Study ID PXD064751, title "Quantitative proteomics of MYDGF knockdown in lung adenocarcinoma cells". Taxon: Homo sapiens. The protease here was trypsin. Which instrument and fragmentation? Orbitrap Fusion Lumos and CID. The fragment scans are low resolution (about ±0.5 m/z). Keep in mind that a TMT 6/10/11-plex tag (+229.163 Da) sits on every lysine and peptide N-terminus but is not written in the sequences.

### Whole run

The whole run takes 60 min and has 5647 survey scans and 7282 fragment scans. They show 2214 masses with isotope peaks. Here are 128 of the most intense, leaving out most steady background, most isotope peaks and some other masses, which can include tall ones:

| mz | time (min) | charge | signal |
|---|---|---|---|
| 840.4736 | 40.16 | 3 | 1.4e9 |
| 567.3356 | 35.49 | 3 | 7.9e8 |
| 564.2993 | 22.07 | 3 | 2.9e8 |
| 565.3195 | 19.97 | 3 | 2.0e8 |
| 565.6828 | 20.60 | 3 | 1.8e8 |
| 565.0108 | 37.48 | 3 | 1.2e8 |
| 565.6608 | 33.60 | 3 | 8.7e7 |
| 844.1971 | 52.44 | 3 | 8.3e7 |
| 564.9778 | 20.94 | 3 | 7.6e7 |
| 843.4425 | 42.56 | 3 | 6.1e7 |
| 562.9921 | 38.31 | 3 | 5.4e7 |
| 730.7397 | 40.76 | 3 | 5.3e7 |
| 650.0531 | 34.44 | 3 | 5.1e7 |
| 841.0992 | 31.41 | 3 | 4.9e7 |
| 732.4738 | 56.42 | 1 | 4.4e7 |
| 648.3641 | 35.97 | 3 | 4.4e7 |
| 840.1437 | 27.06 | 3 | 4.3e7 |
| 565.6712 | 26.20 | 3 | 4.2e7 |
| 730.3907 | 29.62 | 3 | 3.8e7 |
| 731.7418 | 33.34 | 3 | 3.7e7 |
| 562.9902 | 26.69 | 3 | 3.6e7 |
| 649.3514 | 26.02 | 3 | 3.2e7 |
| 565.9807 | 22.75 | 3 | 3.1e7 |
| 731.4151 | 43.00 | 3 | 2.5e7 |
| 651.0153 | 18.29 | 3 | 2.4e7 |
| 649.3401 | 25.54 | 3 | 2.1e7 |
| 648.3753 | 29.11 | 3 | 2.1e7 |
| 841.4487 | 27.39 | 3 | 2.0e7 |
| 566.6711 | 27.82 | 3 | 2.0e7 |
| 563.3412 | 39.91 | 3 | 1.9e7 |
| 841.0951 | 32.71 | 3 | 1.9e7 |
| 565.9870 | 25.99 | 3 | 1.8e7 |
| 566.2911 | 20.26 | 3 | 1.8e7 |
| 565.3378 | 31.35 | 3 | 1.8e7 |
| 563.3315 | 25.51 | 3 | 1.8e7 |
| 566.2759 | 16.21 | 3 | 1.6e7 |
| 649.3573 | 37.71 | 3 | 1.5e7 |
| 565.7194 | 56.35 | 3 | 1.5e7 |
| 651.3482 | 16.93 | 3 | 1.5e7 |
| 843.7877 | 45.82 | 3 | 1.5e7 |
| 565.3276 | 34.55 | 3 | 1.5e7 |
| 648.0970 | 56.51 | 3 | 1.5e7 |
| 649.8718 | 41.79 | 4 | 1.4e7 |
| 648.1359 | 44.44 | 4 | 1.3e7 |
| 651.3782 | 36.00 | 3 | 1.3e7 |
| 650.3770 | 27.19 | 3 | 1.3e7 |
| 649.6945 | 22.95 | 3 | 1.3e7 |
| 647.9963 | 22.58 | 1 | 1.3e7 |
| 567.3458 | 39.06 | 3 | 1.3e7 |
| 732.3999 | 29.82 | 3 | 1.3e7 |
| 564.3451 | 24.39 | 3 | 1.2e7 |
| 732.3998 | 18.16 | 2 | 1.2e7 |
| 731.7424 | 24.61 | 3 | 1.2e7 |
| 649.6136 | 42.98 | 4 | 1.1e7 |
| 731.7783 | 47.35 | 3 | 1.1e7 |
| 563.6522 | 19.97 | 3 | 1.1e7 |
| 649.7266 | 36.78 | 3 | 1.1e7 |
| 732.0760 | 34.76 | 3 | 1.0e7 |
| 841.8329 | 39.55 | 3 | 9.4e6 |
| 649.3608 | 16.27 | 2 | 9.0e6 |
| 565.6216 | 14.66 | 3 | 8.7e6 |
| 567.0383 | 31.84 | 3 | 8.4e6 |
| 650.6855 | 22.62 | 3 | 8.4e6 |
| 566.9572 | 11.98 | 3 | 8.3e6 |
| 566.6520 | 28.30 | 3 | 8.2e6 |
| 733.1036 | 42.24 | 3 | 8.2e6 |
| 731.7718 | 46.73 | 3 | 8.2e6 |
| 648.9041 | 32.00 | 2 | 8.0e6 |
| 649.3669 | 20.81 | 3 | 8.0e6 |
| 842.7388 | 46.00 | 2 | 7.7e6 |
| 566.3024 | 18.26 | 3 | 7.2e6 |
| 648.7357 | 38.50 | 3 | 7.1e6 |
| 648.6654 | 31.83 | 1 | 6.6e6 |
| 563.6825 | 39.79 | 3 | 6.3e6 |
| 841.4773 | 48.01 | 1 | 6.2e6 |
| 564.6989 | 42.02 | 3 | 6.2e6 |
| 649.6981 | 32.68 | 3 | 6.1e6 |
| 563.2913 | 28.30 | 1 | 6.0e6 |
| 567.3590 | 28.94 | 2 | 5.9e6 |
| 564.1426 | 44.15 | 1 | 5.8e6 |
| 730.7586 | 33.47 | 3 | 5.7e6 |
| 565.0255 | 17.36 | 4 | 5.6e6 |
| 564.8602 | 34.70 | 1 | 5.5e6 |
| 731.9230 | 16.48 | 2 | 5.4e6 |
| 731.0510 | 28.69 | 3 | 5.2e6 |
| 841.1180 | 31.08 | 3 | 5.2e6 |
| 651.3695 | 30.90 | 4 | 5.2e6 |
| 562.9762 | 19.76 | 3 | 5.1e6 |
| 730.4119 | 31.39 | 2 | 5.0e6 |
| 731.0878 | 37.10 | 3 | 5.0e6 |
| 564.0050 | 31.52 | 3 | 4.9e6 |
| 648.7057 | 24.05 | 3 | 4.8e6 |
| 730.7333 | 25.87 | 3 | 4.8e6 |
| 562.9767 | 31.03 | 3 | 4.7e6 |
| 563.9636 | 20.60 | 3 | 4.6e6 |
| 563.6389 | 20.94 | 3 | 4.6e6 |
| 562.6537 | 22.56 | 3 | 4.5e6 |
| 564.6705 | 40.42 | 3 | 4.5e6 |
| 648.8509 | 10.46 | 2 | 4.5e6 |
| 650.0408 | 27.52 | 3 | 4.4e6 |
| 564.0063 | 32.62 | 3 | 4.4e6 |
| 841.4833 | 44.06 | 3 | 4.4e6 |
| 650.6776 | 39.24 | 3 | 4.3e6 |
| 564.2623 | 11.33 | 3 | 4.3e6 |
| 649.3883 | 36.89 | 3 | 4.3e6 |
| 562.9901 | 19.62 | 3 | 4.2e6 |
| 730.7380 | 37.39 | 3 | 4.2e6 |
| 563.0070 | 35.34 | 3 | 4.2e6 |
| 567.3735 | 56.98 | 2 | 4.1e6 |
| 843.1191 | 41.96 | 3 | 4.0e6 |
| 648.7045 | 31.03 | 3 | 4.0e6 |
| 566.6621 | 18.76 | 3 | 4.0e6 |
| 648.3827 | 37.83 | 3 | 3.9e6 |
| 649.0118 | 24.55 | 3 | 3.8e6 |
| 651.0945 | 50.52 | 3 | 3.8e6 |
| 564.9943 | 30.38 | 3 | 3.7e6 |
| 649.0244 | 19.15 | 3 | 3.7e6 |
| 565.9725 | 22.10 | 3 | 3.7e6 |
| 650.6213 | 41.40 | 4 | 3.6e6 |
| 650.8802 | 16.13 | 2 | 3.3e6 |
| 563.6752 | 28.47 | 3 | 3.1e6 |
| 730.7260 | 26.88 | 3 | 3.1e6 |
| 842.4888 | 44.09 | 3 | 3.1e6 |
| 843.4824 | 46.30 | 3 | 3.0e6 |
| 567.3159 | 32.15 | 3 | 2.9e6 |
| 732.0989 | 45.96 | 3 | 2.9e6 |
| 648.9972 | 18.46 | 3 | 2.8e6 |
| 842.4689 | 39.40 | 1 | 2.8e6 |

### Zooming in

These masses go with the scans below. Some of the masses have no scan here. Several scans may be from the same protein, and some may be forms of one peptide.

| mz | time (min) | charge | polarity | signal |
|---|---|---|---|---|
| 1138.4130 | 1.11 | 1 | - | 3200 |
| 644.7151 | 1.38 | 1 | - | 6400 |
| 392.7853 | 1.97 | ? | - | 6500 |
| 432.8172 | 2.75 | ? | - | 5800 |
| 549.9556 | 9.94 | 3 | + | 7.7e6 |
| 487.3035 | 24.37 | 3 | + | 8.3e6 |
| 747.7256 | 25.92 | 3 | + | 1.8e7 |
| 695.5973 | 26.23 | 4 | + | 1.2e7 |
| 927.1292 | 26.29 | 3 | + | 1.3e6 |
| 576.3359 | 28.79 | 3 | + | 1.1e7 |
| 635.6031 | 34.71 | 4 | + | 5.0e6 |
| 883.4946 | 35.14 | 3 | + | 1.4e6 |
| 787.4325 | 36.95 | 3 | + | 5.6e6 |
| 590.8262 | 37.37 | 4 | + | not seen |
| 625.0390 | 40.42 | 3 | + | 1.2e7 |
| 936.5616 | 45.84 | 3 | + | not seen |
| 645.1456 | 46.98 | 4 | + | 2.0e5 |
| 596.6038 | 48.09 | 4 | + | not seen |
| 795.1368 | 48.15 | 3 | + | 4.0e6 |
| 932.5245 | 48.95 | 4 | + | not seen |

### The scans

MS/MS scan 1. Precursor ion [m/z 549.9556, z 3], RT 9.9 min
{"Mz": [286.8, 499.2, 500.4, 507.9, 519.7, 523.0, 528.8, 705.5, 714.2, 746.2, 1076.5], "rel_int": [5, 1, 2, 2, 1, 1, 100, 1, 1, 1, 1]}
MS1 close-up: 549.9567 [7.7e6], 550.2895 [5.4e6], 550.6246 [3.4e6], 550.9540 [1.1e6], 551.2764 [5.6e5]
Call: M(+15.99)QEQQADLQRR
Match confidence: 60%
Peak annotations: 286.8 -> y4^2+ | 1076.5 -> b7

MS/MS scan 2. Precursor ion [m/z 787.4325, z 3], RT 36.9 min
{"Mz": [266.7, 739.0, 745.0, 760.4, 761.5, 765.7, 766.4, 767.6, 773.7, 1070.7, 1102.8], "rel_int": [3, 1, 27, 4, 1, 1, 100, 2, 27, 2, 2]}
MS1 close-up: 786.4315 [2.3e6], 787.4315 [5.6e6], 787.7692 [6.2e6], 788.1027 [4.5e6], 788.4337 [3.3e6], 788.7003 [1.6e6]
Call: STIGGQIM(+15.99)YLTGM(+15.99)VDKR
Match confidence: 60%
Peak annotations: 773.7 -> b6 | 266.7 -> y2^2+

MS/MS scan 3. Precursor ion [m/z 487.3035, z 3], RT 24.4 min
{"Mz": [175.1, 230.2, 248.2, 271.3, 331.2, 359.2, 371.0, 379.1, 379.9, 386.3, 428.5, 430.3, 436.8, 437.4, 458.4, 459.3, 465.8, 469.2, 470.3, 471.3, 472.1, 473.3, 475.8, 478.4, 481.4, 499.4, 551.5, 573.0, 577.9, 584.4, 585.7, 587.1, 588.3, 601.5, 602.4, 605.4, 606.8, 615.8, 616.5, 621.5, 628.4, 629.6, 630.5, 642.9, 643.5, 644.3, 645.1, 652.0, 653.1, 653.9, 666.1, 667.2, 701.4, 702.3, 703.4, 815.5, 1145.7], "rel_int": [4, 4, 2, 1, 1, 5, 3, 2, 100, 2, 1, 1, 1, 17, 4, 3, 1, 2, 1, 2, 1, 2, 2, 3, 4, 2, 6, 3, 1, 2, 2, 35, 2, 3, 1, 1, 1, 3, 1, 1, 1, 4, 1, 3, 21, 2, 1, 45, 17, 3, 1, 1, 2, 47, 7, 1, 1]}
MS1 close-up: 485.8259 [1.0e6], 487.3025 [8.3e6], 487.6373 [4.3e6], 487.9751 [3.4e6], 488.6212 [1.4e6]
Call: EVEDLKLR
Match confidence: 99%
Peak annotations: 379.9 -> y4^2+ | 702.3 -> b4 | 587.1 -> b6^2+ | 643.5 -> b7^2+ | 437.4 -> y5^2+ | 703.4 -> b4 isotope | 551.5 -> y7^2+ | 359.2 -> b1 | 458.4 -> b2 | 175.1 -> y1 | 481.4 -> p-H2O^3+ | 815.5 -> b5

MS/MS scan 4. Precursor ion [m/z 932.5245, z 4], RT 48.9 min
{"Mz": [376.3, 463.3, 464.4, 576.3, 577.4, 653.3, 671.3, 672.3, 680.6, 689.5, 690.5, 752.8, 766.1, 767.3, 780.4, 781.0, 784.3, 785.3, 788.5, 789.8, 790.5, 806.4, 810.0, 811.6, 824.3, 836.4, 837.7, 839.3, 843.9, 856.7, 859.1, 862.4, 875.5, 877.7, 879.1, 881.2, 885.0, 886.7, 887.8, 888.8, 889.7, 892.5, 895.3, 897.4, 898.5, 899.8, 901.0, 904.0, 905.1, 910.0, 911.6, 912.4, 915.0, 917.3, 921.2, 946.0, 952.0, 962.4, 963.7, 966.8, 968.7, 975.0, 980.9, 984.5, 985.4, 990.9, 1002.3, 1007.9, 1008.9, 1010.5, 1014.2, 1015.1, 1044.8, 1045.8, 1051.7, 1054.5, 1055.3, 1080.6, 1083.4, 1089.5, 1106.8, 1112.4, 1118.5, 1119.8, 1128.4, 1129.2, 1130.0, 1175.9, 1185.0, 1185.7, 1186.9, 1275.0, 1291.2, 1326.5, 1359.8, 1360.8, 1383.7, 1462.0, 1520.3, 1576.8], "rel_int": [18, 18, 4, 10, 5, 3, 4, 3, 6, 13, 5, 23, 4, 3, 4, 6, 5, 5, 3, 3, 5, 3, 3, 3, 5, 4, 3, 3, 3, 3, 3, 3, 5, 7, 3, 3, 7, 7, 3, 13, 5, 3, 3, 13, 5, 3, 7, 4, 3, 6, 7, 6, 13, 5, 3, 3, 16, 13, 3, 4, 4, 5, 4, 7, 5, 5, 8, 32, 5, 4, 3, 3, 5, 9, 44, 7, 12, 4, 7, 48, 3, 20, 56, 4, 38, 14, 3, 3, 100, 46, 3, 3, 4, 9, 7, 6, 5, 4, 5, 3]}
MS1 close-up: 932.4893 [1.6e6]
Call: LFKNQEDLLSEFGQFLPDANSSVLLSK
Match confidence: 99%
Peak annotations: 1185.0 -> b16^2+ | 1089.5 -> b5 | 1128.4 -> b15^2+ | 463.3 -> y2 | 376.3 -> y1 | 962.4 -> y7 or b12^2+ | 888.8 -> b11^2+ | 689.5 -> y4 | 576.3 -> y3 | 1045.8 -> b14-H2O^2+ | 1326.5 -> b19^2+ | 1359.8 -> y11 | 1360.8 -> y11 isotope | 577.4 -> y3 isotope | 875.5 -> y6 | 690.5 -> y4 isotope | 464.4 -> y2 isotope | 788.5 -> y5

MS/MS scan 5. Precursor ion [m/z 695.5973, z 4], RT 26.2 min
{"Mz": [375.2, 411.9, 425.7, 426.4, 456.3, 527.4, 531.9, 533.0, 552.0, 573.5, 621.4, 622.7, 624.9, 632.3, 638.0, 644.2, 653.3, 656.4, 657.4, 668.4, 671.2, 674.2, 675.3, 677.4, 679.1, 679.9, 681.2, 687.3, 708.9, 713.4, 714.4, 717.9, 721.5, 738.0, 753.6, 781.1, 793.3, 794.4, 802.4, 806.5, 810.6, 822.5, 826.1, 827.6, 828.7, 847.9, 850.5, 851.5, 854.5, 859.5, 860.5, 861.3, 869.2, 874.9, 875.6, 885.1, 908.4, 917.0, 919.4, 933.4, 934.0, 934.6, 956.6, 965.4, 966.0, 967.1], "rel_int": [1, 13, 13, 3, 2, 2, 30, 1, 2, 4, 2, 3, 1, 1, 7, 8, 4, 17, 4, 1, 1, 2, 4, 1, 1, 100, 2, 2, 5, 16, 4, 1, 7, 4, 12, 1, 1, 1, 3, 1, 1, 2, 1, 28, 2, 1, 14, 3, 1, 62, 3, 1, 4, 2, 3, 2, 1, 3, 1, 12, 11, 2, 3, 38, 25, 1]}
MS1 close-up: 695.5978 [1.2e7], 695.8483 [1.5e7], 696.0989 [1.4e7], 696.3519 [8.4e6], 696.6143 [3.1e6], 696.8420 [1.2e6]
Call: LLAEGHPDPDAELQRM(+15.99)EQEAER
Match confidence: 99%
Peak annotations: 859.5 -> y14^2+ | 965.4 -> y16^2+ | 531.9 -> b8^2+ | 656.4 -> b4 | 713.4 -> b5 | 850.5 -> b6 | 425.7 -> b6^2+ | 753.6 -> y12^2+ | 653.3 -> y10^2+ | 657.4 -> b4 isotope | 714.4 -> b5 isotope | 738.0 -> b12^2+ | 917.0 -> y15^2+ | 851.5 -> b6 isotope | 527.4 -> b3

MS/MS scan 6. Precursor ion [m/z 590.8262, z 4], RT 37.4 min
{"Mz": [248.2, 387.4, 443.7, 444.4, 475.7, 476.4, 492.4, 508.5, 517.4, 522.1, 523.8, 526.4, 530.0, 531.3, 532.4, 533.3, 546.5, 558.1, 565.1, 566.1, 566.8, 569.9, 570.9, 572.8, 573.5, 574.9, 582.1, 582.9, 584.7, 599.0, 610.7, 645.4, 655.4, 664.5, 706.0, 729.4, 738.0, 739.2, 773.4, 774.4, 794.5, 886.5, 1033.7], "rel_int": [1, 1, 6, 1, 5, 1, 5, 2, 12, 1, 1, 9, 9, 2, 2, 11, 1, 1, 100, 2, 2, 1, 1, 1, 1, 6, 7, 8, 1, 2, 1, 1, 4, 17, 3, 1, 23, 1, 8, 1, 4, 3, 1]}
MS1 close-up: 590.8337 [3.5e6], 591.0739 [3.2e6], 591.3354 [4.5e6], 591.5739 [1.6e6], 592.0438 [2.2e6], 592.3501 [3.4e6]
Call: STIGGQIM(+15.99)YLTGM(+15.99)VDKR
Match confidence: 99%
Peak annotations: 738.0 -> y10^2+ | 664.5 -> y9^2+ | 517.4 -> b8^2+ | 530.0 -> y11^3+ | 526.4 -> y7^2+ | 582.9 -> y8^2+ | 773.4 -> b6 | 492.4 -> y10^3+ | 475.7 -> y6^2+ | 794.5 -> y11^2+ | 706.0 -> b11^2+ | 886.5 -> b7 | 531.3 -> b3 | 599.0 -> b9^2+ | 774.4 -> b6 isotope

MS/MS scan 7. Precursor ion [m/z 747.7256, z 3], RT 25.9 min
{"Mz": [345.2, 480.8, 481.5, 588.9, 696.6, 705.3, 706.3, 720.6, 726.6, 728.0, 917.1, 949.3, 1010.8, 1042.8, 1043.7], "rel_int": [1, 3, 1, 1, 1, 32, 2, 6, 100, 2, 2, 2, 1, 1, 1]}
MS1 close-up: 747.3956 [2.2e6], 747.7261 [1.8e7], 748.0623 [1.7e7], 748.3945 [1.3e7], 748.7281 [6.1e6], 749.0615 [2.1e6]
Call: GLLEM(+15.99)M(+15.99)ETDEKEGLR
Match confidence: 90%
Peak annotations: 726.6 -> y10^2+ | 480.8 -> y6^2+ | 949.3 -> b12^2+ | 345.2 -> y3

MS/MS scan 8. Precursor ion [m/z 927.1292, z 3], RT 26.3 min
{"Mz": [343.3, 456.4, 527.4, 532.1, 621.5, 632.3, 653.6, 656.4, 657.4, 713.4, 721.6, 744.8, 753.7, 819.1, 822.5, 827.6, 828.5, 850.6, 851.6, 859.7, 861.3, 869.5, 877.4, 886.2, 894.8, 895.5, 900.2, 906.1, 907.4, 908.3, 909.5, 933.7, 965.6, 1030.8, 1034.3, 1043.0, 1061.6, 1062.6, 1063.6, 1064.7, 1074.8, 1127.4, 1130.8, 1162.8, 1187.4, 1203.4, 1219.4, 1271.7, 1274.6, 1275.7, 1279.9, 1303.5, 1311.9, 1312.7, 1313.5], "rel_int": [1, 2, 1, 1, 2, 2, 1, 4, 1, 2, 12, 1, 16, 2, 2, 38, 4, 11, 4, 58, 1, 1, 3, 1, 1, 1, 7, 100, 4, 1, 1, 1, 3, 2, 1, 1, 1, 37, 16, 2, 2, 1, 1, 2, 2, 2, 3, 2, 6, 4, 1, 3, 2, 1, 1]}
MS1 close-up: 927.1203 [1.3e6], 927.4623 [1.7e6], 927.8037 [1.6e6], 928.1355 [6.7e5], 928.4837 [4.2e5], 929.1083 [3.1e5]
Same neutral mass as scan 5, in a different charge state and at about the same time. Shared peaks include that scan's b4, b5, y14^2+ and y16^2+.
Call: LLAEGHPDPDAELQRM(+15.99)EQEAER
Match confidence: 99%
Peak annotations: 859.7 -> y14^2+ | 1062.6 -> b8 or y18^2+ | 753.7 -> y12^2+ or b18-H2O^3+ | 850.6 -> b6 or y14-H2O^2+ | 1274.6 -> b10 | 1275.7 -> b10 isotope | 656.4 -> b4 | 965.6 -> y16^2+ | 1203.4 -> b19^2+ | 713.4 -> b5 | 1162.8 -> y20^2+ | 822.5 -> a6 | 657.4 -> b4 isotope

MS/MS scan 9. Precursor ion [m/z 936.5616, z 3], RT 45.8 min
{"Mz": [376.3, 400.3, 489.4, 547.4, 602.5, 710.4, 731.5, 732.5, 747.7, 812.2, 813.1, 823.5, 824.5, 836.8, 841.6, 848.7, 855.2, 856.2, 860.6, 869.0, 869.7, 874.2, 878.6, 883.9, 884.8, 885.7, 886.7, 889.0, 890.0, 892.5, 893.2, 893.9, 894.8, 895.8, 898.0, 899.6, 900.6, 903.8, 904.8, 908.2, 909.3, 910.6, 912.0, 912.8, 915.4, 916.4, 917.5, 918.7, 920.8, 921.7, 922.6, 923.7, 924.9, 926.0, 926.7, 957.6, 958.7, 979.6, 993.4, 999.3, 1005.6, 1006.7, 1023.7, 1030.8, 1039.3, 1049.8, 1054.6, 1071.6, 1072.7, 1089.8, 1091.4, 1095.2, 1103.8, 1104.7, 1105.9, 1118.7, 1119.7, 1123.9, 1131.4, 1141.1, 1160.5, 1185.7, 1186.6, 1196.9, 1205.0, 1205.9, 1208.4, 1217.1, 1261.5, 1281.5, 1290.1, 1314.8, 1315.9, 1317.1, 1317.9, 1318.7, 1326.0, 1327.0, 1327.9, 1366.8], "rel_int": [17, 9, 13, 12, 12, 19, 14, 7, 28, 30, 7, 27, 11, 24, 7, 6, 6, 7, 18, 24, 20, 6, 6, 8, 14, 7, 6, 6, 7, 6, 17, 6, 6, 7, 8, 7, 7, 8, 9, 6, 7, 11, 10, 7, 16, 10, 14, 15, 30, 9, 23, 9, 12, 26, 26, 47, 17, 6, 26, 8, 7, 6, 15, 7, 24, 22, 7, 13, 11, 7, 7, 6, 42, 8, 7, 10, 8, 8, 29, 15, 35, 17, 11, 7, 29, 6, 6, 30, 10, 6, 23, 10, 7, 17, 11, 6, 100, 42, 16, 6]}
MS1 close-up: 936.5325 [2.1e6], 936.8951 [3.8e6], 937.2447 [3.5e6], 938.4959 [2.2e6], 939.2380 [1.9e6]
Call: GLFYLVTIKENNPEEILK
Match confidence: 99%
Peak annotations: 957.6 -> y6 | 1103.8 -> b15^2+ | 1160.5 -> b16^2+ | 1217.1 -> b17^2+ | 812.2 -> b10^2+ | 1131.4 -> y15^2+ | 1205.0 -> y16^2+ | 747.7 -> b9^2+ | 823.5 -> b5 | 926.0 -> b12^2+ | 993.4 -> y13^2+ | 1039.3 -> b14^2+ | 869.0 -> b11^2+ | 836.8 -> y10^2+ | 922.6 -> b6 | 1049.8 -> y14^2+ | 710.4 -> b4 | 860.6 -> y5 | 376.3 -> y1 | 958.7 -> y6 isotope | 1185.7 -> y8 | 893.2 -> y11^2+ | 1023.7 -> b7 | 731.5 -> y4 | 489.4 -> y2 | 1071.6 -> y7 | 547.4 -> b3 | 602.5 -> y3 | 1186.6 -> y8 isotope | 1072.7 -> y7 isotope | 824.5 -> b5 isotope | 1261.5 -> y17^2+ | 1118.7 -> b8-H2O | 1314.8 -> y9 | 923.7 -> b6 isotope | 400.3 -> b2 | 1119.7 -> b8-H2O isotope | 732.5 -> y4 isotope | 1315.9 -> y9 isotope | 1005.6 -> b7-H2O | 1054.6 -> y7-NH3

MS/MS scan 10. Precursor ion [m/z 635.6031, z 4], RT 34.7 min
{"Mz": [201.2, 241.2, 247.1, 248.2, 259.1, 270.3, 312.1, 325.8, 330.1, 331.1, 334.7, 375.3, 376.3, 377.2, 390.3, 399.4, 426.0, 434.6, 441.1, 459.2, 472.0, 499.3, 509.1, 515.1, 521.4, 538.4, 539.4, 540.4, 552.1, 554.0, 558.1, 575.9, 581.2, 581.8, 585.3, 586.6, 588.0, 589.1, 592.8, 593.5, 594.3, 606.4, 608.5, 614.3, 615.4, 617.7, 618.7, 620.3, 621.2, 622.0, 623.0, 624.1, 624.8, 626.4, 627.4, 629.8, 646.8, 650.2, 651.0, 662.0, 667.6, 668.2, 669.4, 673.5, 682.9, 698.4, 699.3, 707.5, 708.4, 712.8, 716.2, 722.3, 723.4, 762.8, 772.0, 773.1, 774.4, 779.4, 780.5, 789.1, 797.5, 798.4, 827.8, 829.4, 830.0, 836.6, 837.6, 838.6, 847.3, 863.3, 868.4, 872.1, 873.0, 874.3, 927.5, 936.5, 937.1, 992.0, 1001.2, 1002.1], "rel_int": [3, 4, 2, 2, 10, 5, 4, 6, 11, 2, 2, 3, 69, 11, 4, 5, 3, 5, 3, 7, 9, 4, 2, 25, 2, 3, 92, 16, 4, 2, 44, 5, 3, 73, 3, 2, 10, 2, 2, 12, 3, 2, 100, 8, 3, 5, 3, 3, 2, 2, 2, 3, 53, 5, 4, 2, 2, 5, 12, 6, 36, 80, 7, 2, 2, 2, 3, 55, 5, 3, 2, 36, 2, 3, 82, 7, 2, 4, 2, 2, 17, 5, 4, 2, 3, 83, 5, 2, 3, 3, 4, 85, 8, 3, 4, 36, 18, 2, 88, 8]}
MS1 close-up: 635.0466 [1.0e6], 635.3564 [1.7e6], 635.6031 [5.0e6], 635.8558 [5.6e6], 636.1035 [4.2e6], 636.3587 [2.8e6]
Call: ILENEKDLEEAEEYK
Match confidence: 99%
Peak annotations: 539.4 -> y2 | 1001.2 -> b13^2+ | 872.1 -> b11^2+ | 836.6 -> b10^2+ | 772.0 -> b9^2+ | 668.2 -> y3 | 376.3 -> y1 | 707.5 -> b8^2+ | 936.5 -> b12^2+ | 797.5 -> y4 | 540.4 -> y2 isotope | 651.0 -> b7^2+ | 593.5 -> b6^2+ | 377.2 -> y1 isotope | 669.4 -> y3 isotope | 798.4 -> y4 isotope | 868.4 -> y5 | 585.3 -> b3

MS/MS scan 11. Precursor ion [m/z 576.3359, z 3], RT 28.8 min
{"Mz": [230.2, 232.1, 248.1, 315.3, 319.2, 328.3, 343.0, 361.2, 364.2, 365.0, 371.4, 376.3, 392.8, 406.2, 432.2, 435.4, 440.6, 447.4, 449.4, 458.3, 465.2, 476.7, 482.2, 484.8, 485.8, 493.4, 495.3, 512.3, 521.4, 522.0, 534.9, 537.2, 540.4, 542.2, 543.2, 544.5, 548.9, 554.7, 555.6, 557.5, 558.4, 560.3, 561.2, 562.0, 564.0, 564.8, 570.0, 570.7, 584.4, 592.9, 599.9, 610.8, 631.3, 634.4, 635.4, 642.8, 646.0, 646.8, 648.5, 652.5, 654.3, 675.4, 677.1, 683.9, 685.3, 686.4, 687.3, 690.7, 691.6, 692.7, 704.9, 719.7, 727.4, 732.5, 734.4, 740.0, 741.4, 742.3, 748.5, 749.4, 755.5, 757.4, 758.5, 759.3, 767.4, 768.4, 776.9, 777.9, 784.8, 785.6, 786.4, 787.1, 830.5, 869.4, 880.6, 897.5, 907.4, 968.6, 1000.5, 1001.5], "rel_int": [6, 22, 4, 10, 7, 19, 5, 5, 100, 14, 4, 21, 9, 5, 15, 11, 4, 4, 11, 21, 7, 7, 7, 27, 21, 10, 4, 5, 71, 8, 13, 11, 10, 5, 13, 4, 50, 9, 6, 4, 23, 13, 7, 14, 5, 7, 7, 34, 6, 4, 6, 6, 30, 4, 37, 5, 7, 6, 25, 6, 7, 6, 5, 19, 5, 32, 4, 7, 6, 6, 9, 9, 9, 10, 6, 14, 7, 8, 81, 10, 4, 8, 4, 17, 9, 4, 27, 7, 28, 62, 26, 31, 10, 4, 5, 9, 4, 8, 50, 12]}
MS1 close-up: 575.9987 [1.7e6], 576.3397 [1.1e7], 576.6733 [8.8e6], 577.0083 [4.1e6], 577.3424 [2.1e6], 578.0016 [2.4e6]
Call: RLLDGLAQAQAEGR
Match confidence: 99%
Peak annotations: 364.2 -> b4^2+ | 748.5 -> b12^2+ | 548.9 -> b8^2+ | 1000.5 -> y10 | 570.7 -> p-H2O^3+ | 631.3 -> y6 | 776.9 -> b13^2+ | 484.8 -> b7^2+ | 648.5 -> b10^2+ | 558.4 -> y11^2+ | 232.1 -> y2 | 683.9 -> b11^2+ | 759.3 -> y7 | 432.2 -> y4 | 543.2 -> y5-NH3 | 560.3 -> y5 | 1001.5 -> y10 isotope | 449.4 -> b6^2+ | 830.5 -> y8 | 767.4 -> b5-NH3 | 727.4 -> b4 | 392.8 -> b5^2+ | 968.6 -> b7 | 361.2 -> y3 | 880.6 -> b6-NH3 | 768.4 -> b5-NH3 isotope

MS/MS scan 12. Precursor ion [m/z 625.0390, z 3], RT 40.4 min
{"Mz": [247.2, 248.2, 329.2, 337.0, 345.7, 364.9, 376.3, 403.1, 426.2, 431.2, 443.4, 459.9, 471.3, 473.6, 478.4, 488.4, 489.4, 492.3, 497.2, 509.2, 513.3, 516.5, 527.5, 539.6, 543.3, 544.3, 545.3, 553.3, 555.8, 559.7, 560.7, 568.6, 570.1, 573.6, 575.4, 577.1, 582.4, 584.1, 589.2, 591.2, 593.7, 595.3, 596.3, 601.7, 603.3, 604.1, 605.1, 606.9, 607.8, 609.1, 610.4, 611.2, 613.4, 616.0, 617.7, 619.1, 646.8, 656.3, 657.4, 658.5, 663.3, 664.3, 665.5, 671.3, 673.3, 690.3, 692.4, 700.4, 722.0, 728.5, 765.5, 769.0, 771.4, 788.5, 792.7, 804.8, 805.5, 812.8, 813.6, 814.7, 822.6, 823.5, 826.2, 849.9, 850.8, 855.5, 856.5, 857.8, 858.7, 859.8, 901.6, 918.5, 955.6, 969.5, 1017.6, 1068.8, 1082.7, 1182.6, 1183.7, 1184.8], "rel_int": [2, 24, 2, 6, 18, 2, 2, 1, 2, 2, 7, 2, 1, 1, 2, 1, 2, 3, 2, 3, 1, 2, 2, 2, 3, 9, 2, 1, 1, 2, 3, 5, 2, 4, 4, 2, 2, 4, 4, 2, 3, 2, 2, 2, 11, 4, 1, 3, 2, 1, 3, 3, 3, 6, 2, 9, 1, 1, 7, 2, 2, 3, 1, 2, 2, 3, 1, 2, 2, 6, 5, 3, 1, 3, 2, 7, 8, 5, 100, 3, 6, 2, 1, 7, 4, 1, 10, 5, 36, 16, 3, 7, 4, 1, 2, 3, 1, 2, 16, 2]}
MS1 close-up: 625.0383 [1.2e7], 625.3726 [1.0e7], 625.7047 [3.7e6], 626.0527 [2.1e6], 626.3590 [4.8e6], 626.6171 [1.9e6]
Call: NSILAQVLDQSARAR picked at isotope +2
Match confidence: 90%
Peak annotations: 813.6 -> b13^2+ | 1183.7 -> b9 | 856.5 -> b6 | 544.3 -> b3 | 657.4 -> b4 | 728.5 -> b5 | 955.6 -> b7 | 543.3 -> y5-NH3 | 1068.8 -> b8 | 478.4 -> b7^2+ | 431.2 -> b2 | 1184.8 -> b9 isotope | 545.3 -> b3 isotope | 658.5 -> b4 isotope

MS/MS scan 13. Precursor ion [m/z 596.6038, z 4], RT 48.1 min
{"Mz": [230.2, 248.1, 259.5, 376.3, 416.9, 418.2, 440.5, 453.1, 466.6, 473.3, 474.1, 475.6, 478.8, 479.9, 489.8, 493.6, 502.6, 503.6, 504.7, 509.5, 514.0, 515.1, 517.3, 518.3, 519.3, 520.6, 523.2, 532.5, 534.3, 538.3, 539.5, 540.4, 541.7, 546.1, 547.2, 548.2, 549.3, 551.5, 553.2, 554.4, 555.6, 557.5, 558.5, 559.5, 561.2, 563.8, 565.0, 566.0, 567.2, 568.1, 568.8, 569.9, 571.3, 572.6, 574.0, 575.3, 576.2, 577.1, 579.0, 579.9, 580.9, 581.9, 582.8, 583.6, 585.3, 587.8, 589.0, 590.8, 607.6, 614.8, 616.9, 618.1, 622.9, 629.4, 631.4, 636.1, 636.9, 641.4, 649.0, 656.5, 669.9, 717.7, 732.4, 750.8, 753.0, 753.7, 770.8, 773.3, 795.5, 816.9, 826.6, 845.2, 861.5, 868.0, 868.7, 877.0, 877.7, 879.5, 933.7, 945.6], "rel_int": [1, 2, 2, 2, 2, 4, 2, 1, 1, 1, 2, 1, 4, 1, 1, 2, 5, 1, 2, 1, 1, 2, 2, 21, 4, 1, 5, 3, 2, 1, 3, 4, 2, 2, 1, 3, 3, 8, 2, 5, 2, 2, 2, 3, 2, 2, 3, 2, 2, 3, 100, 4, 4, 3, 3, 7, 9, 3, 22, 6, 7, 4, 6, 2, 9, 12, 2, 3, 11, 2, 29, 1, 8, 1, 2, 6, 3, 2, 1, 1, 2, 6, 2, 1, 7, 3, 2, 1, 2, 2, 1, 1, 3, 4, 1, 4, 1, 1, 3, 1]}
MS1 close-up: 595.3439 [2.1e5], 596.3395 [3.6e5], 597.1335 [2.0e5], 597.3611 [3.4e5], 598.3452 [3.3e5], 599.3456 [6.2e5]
Call: GLVEKLTAYAM(+15.99)TIPFVR
Match confidence: 90%
Peak annotations: 518.3 -> y4 | 636.1 -> b8^2+ | 519.3 -> y4 isotope | 861.5 -> y7-H2O | 557.5 -> y9^2+ | 631.4 -> y5

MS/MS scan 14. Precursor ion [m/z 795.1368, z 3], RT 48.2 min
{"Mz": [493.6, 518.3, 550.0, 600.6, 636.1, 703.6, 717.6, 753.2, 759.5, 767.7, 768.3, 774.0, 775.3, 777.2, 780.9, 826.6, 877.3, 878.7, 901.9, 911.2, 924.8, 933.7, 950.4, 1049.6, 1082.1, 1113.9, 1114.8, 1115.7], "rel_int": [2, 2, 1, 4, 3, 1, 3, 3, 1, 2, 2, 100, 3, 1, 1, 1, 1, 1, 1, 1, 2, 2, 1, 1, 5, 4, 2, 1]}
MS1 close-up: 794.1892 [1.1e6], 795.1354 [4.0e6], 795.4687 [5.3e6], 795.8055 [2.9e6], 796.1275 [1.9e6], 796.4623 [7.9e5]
Call: GLVEKLTAYAM(+15.99)TIPFVR
Match confidence: 99%
Peak annotations: 600.6 -> b7^2+ | 636.1 -> b8^2+ | 717.6 -> b9^2+ | 753.2 -> b10^2+ | 933.7 -> b13^2+

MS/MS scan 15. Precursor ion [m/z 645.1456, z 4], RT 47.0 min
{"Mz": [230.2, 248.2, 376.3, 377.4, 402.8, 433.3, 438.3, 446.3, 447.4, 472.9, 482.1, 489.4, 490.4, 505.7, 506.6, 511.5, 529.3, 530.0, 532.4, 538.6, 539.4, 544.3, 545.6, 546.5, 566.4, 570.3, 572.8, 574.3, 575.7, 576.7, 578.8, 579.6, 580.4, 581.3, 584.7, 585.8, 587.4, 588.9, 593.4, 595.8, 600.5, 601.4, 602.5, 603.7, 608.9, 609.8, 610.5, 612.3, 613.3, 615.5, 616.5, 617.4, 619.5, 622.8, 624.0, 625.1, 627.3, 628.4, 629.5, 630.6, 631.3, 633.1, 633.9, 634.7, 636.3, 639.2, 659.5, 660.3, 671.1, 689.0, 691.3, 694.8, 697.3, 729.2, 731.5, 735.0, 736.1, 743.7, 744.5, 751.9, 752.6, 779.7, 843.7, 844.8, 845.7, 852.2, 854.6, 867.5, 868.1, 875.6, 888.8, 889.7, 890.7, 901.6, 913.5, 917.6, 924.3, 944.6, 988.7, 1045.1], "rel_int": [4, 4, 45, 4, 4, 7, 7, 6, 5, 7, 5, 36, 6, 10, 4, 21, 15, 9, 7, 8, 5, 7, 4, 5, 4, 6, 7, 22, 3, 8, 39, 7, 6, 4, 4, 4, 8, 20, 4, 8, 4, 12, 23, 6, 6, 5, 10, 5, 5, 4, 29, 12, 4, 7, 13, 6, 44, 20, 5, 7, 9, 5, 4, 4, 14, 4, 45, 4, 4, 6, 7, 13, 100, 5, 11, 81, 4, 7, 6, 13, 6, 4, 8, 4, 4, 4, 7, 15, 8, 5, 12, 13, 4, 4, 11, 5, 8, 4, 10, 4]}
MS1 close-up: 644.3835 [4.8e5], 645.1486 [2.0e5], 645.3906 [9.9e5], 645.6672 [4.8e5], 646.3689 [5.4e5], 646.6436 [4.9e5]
Call: VQSFLASLDGEKLELLK
Match confidence: 99%
Peak annotations: 376.3 -> y1 | 489.4 -> y2 | 602.5 -> y3 | 529.3 -> b8-H2O^2+ | 867.5 -> b12^2+ | 694.8 -> y8^2+ | 751.9 -> y9^2+ | 601.4 -> y6^2+ | 731.5 -> y4 | 988.7 -> b14^2+ | 924.3 -> b13^2+ | 595.8 -> b9^2+ | 544.3 -> b3 | 490.4 -> y2 isotope | 875.6 -> b6 | 377.4 -> y1 isotope

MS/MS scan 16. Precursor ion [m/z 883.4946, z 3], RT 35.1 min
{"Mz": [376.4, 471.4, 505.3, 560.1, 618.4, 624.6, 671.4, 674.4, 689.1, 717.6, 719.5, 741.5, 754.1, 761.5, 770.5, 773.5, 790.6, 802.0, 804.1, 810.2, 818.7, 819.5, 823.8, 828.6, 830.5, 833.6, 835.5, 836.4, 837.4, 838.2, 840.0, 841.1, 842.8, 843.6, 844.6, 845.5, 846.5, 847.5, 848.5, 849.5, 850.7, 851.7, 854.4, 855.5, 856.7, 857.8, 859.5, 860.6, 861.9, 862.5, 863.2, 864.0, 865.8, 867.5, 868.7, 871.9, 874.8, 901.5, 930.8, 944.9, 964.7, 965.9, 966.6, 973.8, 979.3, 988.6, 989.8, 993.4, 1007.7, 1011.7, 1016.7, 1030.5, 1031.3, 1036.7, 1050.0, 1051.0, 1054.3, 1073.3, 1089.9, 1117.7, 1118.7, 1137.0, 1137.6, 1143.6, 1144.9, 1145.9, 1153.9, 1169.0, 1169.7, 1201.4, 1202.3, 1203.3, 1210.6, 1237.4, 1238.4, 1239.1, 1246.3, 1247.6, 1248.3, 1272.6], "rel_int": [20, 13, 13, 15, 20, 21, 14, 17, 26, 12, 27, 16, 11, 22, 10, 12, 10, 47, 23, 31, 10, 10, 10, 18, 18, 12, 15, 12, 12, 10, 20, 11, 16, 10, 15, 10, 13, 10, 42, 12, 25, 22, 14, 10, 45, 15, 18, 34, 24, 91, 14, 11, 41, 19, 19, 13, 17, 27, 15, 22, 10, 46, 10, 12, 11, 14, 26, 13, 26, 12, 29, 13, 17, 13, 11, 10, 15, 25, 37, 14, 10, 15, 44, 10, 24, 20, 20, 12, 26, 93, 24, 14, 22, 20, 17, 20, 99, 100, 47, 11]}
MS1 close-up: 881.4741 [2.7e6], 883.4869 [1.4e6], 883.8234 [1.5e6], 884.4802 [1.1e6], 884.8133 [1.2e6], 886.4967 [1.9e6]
Call: LQAETEELEEEKSGLQK
Match confidence: 99%
Peak annotations: 1247.6 -> y7 | 1089.9 -> y15^2+ | 810.2 -> y10^2+ | 1016.7 -> b14^2+ | 901.5 -> b6 | 689.1 -> y8^2+ | 989.8 -> y13^2+ | 1073.3 -> b15^2+ | 761.5 -> y5 | 944.9 -> b12^2+ | 1153.9 -> y16^2+ | 376.4 -> y1 | 674.4 -> y4 | 874.8 -> y11^2+ | 1137.0 -> b16^2+ | 1054.3 -> y14^2+ | 671.4 -> b4 | 1030.5 -> b7 | 471.4 -> b2 | 1272.6 -> b9 | 1143.6 -> b8

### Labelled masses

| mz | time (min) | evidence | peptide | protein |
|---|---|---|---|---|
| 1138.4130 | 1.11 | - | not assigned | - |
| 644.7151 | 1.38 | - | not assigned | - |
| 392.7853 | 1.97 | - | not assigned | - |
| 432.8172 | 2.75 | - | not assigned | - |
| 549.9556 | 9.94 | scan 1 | M(+15.99)QEQQADLQRR (uncertain) | DCTN1, if the peptide is right |
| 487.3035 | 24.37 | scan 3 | EVEDLKLR | TAX1BP1 |
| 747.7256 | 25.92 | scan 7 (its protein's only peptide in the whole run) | GLLEM(+15.99)M(+15.99)ETDEKEGLR | PPFIBP1 (rests on one peptide) |
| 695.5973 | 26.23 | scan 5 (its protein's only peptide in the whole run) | LLAEGHPDPDAELQRM(+15.99)EQEAER | RBM25 (rests on one peptide) |
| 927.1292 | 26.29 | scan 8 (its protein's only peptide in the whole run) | LLAEGHPDPDAELQRM(+15.99)EQEAER | RBM25 (rests on one peptide) |
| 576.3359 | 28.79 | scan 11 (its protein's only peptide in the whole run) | RLLDGLAQAQAEGR | PLCB3 (rests on one peptide) |
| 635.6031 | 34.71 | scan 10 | ILENEKDLEEAEEYK | TBCA |
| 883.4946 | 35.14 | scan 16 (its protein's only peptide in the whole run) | LQAETEELEEEKSGLQK | FOSL2 (rests on one peptide) |
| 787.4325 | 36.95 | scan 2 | STIGGQIM(+15.99)YLTGM(+15.99)VDKR (uncertain) | GSPT1, if the peptide is right |
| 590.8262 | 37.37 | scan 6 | STIGGQIM(+15.99)YLTGM(+15.99)VDKR | GSPT1 |
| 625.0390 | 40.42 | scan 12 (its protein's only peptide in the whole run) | NSILAQVLDQSARAR picked at isotope +2 | PDCD5 (rests on one peptide) |
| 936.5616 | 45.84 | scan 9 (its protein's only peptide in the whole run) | GLFYLVTIKENNPEEILK | HEMK2 (rests on one peptide) |
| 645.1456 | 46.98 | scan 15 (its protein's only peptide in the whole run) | VQSFLASLDGEKLELLK | FAM114A1 (rests on one peptide) |
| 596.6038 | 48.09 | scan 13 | GLVEKLTAYAM(+15.99)TIPFVR | HADHA |
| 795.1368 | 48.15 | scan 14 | GLVEKLTAYAM(+15.99)TIPFVR | HADHA |
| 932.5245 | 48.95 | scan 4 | LFKNQEDLLSEFGQFLPDANSSVLLSK | SIN3A |